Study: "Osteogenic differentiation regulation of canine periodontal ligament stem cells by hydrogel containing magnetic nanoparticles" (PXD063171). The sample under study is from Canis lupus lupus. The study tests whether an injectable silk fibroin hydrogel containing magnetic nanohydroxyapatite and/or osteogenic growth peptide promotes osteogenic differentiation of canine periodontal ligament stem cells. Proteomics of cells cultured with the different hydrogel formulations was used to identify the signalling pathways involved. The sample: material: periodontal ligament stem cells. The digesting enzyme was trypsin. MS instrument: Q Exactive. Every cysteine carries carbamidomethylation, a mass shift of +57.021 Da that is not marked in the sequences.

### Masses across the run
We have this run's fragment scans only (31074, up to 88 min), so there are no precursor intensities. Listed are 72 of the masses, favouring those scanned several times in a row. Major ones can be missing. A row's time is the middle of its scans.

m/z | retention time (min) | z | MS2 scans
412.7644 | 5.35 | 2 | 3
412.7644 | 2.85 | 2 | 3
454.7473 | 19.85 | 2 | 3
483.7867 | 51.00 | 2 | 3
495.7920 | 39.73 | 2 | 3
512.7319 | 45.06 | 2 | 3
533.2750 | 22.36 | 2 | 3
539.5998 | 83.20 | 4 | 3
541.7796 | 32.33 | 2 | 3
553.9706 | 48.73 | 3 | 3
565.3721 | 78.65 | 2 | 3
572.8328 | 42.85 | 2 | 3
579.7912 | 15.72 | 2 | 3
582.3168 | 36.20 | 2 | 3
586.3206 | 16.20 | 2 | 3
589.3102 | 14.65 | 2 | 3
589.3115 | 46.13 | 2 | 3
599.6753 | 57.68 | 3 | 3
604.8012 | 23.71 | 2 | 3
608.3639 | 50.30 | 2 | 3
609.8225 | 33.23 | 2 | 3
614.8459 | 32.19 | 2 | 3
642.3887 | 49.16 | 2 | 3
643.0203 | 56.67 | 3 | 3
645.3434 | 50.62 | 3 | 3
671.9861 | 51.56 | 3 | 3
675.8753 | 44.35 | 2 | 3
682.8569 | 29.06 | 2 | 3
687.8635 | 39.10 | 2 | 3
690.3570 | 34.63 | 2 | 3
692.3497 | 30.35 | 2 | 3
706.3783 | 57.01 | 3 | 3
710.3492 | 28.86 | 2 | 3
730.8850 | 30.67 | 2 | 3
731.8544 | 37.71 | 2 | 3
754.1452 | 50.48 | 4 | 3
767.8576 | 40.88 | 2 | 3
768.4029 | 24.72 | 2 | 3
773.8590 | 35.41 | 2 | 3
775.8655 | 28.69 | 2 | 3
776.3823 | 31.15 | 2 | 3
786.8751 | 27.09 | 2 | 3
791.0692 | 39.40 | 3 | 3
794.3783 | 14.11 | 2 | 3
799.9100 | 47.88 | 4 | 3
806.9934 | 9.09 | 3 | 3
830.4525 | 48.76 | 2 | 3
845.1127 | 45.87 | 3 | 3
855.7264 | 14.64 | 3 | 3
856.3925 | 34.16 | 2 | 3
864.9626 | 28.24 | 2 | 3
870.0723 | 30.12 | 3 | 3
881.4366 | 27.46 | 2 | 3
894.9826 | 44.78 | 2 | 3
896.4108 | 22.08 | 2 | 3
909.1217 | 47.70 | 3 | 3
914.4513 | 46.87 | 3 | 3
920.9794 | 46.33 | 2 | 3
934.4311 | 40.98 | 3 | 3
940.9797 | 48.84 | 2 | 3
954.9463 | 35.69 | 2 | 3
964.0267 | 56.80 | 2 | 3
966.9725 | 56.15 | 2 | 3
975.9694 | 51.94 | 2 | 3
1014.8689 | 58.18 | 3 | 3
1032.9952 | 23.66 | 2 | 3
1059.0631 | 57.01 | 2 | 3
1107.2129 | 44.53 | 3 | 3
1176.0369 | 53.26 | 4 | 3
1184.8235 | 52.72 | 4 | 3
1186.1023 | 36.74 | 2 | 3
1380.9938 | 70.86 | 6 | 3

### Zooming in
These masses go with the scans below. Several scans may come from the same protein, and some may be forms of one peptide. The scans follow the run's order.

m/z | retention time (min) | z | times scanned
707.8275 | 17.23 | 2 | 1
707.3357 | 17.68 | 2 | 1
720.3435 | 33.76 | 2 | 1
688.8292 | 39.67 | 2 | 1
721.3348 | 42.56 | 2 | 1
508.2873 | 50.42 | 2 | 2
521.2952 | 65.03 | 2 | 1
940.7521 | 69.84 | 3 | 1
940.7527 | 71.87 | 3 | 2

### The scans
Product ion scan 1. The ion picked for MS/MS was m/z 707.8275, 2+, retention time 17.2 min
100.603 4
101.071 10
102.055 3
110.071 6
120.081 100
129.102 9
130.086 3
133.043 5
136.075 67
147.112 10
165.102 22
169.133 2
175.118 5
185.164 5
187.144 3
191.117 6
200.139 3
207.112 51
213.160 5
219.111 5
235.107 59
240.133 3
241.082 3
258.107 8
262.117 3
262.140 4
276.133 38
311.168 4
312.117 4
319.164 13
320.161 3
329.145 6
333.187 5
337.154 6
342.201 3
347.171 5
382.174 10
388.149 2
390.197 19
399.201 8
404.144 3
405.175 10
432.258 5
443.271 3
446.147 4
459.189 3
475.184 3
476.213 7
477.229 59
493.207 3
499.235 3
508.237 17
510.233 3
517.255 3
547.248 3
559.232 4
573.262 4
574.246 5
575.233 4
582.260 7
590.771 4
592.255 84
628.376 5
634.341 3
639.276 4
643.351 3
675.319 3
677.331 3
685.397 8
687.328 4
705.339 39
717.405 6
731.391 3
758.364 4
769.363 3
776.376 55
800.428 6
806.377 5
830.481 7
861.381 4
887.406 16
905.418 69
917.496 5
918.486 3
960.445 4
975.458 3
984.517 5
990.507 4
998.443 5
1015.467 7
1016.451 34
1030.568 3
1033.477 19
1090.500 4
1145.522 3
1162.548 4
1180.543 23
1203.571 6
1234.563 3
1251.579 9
Hits:
- YAFQEALN[Deamidated]SAGDK (99%)
Annotation: 101.071 Imm-Q, 102.055 Imm-E, 120.081 Imm-F, 129.102 y1-H2O, 130.086 y1-NH3, 136.075 Imm-Y, 147.112 y1, 191.117 int(AF-CO), 207.112 a2, 219.111 int(AF), 235.107 b2, 258.107 int(QE), 262.140 y2, 276.133 int(FQ), 319.164 y3, 329.145 int(QEA), 347.171 int(AFQ), 382.174 b3, 390.197 y4, 405.175 int(FQE), 476.213 int(AFQE), 477.229 y5, 493.207 b4-NH3, 508.237 y10-H2O(2+), 510.233 b4, 574.246 y6-H2O, 575.233 y6-NH3, 582.260 y11-NH3(2+), 590.771 y11(2+), 592.255 y6, 639.276 b5, 687.328 y7-H2O, 705.339 y7, 758.364 y8-H2O, 776.376 y8, 806.377 b7-NH3, 887.406 y9-H2O, 905.418 y9, 1015.467 y10-H2O, 1016.451 y10-NH3, 1033.477 y10, 1180.543 y11, 1234.563 y12-NH3, 1251.579 y12

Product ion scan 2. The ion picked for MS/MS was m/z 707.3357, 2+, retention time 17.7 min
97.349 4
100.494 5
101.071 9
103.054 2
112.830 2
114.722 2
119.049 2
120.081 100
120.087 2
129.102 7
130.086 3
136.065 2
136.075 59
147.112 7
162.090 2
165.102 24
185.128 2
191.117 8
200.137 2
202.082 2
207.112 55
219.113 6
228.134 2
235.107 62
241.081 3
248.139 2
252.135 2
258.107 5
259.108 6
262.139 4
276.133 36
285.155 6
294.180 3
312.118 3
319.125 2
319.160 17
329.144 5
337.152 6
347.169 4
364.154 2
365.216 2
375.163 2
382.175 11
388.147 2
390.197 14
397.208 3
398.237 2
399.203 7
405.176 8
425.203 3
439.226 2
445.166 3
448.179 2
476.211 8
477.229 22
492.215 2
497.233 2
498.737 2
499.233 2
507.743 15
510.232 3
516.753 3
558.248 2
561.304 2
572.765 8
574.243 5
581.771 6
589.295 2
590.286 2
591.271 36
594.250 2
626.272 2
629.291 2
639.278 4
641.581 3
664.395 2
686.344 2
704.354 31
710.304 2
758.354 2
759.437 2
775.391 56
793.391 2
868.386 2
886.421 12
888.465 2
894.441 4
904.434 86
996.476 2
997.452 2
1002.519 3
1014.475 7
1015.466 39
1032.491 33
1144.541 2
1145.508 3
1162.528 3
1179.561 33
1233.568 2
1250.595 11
Compared with scan 1, the neutral mass is about 0.98 Da lighter. Shared peaks include that scan's b3, b4, b5, y1, y2, y3, y4 and y5. Moved by the same mass: scan 1's y6 to 591.271, y7 to 704.354, y8 to 775.391, y9 to 904.434, y10 to 1032.491.
Hits:
- YAFQEALNSAGDK (99%)
Annotation: 101.071 Imm-Q, 120.081 Imm-F, 129.102 y1-H2O, 130.086 y1-NH3, 136.075 Imm-Y, 147.112 y1, 185.128 int(AL), 191.117 int(AF-CO), 200.137 int(LN-CO), 202.082 int(NS), 207.112 a2, 219.113 int(AF), 228.134 int(LN), 235.107 b2, 248.139 int(FQ-CO), 258.107 int(QE), 262.139 y2, 276.133 int(FQ), 319.160 y3, 329.144 int(QEA), 347.169 int(AFQ), 382.175 b3, 390.197 y4, 405.176 int(FQE), 476.211 int(AFQE), 477.229 y5, 507.743 y10-H2O(2+), 510.232 b4, 516.753 y10(2+), 574.243 y6-NH3, 581.771 y11-NH3(2+), 590.286 y11(2+), 591.271 y6, 639.278 b5, 686.344 y7-H2O, 704.354 y7, 775.391 y8, 886.421 y9-H2O, 904.434 y9, 1014.475 y10-H2O, 1015.466 y10-NH3, 1032.491 y10, 1162.528 y11-NH3, 1179.561 y11, 1233.568 y12-NH3, 1250.595 y12

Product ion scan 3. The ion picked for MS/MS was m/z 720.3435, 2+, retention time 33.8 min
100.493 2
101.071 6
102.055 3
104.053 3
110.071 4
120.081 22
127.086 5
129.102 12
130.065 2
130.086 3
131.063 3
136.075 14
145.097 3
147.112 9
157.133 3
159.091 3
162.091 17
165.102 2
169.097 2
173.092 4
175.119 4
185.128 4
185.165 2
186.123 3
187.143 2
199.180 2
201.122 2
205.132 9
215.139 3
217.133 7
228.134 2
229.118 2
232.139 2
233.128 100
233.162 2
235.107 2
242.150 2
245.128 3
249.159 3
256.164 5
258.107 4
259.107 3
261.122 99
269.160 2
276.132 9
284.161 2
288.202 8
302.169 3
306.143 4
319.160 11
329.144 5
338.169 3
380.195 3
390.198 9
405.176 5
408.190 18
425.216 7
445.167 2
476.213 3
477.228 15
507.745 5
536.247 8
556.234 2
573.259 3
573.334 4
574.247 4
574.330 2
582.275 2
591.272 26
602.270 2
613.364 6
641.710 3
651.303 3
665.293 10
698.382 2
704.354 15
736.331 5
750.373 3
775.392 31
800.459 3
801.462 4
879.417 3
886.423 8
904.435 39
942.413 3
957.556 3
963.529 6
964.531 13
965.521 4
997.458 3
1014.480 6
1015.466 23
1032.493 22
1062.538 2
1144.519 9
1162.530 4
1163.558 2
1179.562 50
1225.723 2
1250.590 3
Against scan 2, this peptide measures about 26.02 Da heavier. Shared peaks include that scan's y5, y6, y7, y8, y9, y10, y11 and y12. Moved by the same mass: scan 2's b2 to 261.122, b3 to 408.190, b4 to 536.247, b5 to 665.293.
Hits:
- [Delta:H(2)C(2)]-YAFQEALNSAGDK (85%)
Annotation: 101.071 Imm-Q, 102.055 Imm-E, 120.081 Imm-F, 129.102 y1-H2O, 130.086 y1-NH3, 136.075 Imm-Y, 147.112 y1, 157.133 int(AL-CO), 162.091 a1, 185.128 int(AL), 228.134 int(LN), 233.128 a2, 258.107 int(QE), 261.122 b2, 276.132 int(FQ), 319.160 y3, 329.144 int(QEA), 380.195 a3, 390.198 y4, 405.176 int(FQE), 408.190 b3, 476.213 int(AFQE), 477.228 y5, 507.745 y10-H2O(2+), 536.247 b4, 573.259 y6-H2O, 574.247 y6-NH3, 591.272 y6, 665.293 b5, 704.354 y7, 736.331 b6, 775.392 y8, 886.423 y9-H2O, 904.435 y9, 1014.480 y10-H2O, 1015.466 y10-NH3, 1032.493 y10, 1162.530 y11-NH3, 1179.562 y11, 1250.590 y12

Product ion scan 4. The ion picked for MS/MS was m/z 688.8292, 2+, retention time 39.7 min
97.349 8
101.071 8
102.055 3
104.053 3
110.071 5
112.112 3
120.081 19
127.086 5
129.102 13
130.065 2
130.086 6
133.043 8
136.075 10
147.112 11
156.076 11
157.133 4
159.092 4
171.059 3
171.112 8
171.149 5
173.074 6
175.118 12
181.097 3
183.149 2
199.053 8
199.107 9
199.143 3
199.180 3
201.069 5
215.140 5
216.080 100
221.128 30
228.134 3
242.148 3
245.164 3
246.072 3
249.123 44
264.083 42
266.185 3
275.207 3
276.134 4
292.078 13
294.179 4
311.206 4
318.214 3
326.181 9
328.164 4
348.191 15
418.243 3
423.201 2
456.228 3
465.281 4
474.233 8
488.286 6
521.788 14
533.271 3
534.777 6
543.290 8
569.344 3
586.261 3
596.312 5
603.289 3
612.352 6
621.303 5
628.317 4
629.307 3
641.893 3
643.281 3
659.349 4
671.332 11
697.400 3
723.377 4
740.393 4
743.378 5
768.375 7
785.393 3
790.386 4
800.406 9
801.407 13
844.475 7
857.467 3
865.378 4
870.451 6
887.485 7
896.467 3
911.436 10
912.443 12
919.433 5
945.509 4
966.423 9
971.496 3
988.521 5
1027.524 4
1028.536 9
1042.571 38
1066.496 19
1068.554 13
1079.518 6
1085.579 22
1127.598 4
Hits:
- CMPTFQFFK[Carbamyl]K (85%)
Annotation: 101.071 Imm-Q, 104.053 Imm-M, 120.081 Imm-F, 129.102 y1-H2O, 130.086 y1-NH3, 133.043 a1, 147.112 y1, 264.083 a2, 292.078 b2, 318.214 y2, 423.201 int(FQF), 465.281 y3, 474.233 int(PTFQ), 534.777 y8-NH3(2+), 543.290 y8(2+), 612.352 y4, 621.303 int(PTFQF), 723.377 y5-NH3, 870.451 y6-NH3, 887.485 y6, 971.496 y7-NH3, 988.521 y7, 1068.554 y8-NH3, 1085.579 y8

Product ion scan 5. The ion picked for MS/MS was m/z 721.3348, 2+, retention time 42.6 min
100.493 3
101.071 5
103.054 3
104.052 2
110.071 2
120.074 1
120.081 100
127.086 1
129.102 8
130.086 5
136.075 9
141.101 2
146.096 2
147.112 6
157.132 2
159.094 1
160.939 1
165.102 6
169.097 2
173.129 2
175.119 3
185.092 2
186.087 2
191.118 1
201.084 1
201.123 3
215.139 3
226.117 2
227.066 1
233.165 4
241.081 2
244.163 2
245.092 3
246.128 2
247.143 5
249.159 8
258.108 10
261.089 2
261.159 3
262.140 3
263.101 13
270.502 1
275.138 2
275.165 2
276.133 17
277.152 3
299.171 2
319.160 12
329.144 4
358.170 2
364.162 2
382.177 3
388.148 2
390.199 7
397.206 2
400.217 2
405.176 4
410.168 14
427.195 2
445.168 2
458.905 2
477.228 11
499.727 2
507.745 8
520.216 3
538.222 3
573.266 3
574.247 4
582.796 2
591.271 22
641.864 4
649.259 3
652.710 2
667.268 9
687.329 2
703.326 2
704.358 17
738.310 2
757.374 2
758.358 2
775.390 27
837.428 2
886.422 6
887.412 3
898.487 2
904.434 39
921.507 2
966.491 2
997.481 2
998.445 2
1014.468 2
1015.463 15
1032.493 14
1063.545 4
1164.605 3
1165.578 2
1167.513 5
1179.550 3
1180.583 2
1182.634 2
Compared with scan 2, the neutral mass is about 28.00 Da heavier. Recurring here: scan 2's y4, y5, y6, y7, y8, y9, y10 and y11. Shifted by that mass: that scan's b2 to 263.101, b3 to 410.168, b4 to 538.222, b5 to 667.268.
Hits:
- [Formyl]-YAFQEALNSAGDK (85%)
Annotation: 101.071 Imm-Q, 120.081 Imm-F, 129.102 y1-H2O, 130.086 y1-NH3, 136.075 Imm-Y, 147.112 y1, 245.092 b2-H2O, 258.108 int(QE), 262.140 y2, 263.101 b2, 276.133 int(FQ), 299.171 int(ALN), 319.160 y3, 329.144 int(QEA), 382.177 a3, 390.199 y4, 405.176 int(FQE), 410.168 b3, 477.228 y5, 507.745 y10-H2O(2+), 520.216 b4-H2O, 538.222 b4, 573.266 y6-H2O, 574.247 y6-NH3, 591.271 y6, 649.259 b5-H2O, 667.268 b5, 687.329 y7-NH3, 704.358 y7, 738.310 b6, 757.374 y8-H2O, 758.358 y8-NH3, 775.390 y8, 886.422 y9-H2O, 887.412 y9-NH3, 904.434 y9, 1015.463 y10-NH3, 1032.493 y10, 1179.550 y11

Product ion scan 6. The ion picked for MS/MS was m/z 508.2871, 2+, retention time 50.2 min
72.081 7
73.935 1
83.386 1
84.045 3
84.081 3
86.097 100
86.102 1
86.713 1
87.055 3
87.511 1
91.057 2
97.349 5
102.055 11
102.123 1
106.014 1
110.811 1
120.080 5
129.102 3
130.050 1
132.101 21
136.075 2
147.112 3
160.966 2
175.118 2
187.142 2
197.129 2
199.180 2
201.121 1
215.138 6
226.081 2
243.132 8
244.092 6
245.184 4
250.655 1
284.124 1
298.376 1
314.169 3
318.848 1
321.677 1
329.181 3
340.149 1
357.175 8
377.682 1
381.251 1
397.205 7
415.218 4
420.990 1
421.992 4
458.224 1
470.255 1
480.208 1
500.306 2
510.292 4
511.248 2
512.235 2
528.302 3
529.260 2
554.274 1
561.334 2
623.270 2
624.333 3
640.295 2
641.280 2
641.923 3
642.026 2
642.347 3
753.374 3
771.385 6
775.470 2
Hits:
- LEATINELI (99%)
Annotation: 84.045 Imm-E-H2O, 86.097 Imm-L/I, 87.055 Imm-N, 102.055 Imm-E, 132.101 y1, 215.138 a2, 226.081 int(NE-H2O), 243.132 b2, 244.092 int(NE), 245.184 y2, 314.169 b3, 329.181 int(TIN), 357.175 int(INE), 397.205 b4-H2O, 415.218 b4, 458.224 int(TINE), 470.255 y4-H2O, 500.306 a5, 510.292 b5-H2O, 528.302 b5, 624.333 b6-H2O, 642.347 b6, 753.374 b7-H2O, 771.385 b7

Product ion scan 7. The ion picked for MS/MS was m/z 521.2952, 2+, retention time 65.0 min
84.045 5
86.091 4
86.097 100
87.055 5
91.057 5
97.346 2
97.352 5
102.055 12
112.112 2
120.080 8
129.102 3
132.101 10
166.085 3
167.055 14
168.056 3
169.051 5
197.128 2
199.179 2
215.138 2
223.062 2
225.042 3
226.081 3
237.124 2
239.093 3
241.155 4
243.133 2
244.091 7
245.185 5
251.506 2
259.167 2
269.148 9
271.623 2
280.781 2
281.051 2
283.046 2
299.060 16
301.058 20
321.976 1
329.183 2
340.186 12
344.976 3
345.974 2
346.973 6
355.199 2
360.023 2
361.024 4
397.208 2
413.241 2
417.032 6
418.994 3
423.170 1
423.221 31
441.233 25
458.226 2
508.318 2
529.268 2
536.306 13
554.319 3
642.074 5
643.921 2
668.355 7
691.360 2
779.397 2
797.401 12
Compared with scan 6, this peptide measures about 26.02 Da heavier. Recurring here: scan 6's y1 and y2. Shifted by that mass: scan 6's b2 to 269.148, b3 to 340.186, b4 to 441.233, b5 to 554.319, b6 to 668.355.
Hits:
- [Delta:H(2)C(2)]-LEATINELI (90%)
Annotation: 84.045 Imm-E-H2O, 86.097 Imm-L/I, 87.055 Imm-N, 102.055 Imm-E, 112.112 a1, 132.101 y1, 197.128 int(TI-H2O), 215.138 int(TI), 226.081 int(NE-H2O), 241.155 a2, 243.133 int(EL), 244.091 int(NE), 245.185 y2, 269.148 b2, 329.183 int(TIN), 340.186 b3, 413.241 a4, 423.221 b4-H2O, 441.233 b4, 458.226 int(TINE), 536.306 b5-H2O, 554.319 b5, 668.355 b6, 779.397 b7-H2O, 797.401 b7

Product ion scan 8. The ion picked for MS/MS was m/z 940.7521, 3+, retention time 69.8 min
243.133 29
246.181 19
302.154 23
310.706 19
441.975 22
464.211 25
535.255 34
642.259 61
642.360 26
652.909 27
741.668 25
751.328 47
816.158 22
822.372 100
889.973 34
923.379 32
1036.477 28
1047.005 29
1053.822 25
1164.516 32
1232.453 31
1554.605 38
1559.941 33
Hits:
- YSNVVFLEVDVDDCQDVASECEVK picked at isotope +1 (90%)
Annotation: 243.133 int(LE), 246.181 y2, 464.211 b4, 535.255 y4, 751.328 y6, 822.372 y7, 1164.516 y10, 1554.605 y13

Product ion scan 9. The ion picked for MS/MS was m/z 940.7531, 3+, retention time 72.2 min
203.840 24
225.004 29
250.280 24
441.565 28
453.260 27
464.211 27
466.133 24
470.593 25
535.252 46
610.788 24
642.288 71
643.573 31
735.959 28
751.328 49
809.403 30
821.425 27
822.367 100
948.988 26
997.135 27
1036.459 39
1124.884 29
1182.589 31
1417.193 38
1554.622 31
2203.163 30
Hits:
- YSNVVFLEVDVDDCQDVASECEVK picked at isotope +1 (90%)
Annotation: 464.211 b4, 535.252 y4, 751.328 y6, 822.367 y7, 1036.459 y9, 1554.622 y13

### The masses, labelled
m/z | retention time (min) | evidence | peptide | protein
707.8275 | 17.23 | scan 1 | YAFQEALN[Deamidated]SAGDK | Thioredoxin (A0A8C0N3X1)
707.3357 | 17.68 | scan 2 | YAFQEALNSAGDK | Thioredoxin (A0A8C0N3X1)
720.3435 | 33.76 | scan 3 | [Delta:H(2)C(2)]-YAFQEALNSAGDK | Thioredoxin (A0A8C0N3X1)
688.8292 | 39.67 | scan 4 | CMPTFQFFK[Carbamyl]K | Thioredoxin (A0A8C0N3X1)
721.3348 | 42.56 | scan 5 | [Formyl]-YAFQEALNSAGDK | Thioredoxin (A0A8C0N3X1)
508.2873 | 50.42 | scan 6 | LEATINELI | Thioredoxin (A0A8C0N3X1)
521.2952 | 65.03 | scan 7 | [Delta:H(2)C(2)]-LEATINELI | Thioredoxin (A0A8C0N3X1)
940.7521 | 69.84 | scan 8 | YSNVVFLEVDVDDCQDVASECEVK picked at isotope +1 | Thioredoxin (A0A8C0N3X1)
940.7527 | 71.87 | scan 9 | YSNVVFLEVDVDDCQDVASECEVK picked at isotope +1 | Thioredoxin (A0A8C0N3X1)

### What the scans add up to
- Scans 1, 2, 3, 4, 5, 6, 7, 8 and 9: 4 peptides of Thioredoxin (A0A8C0N3X1). These scans cover residues 249-261, 289-322 and 337-345 of its 345 residues.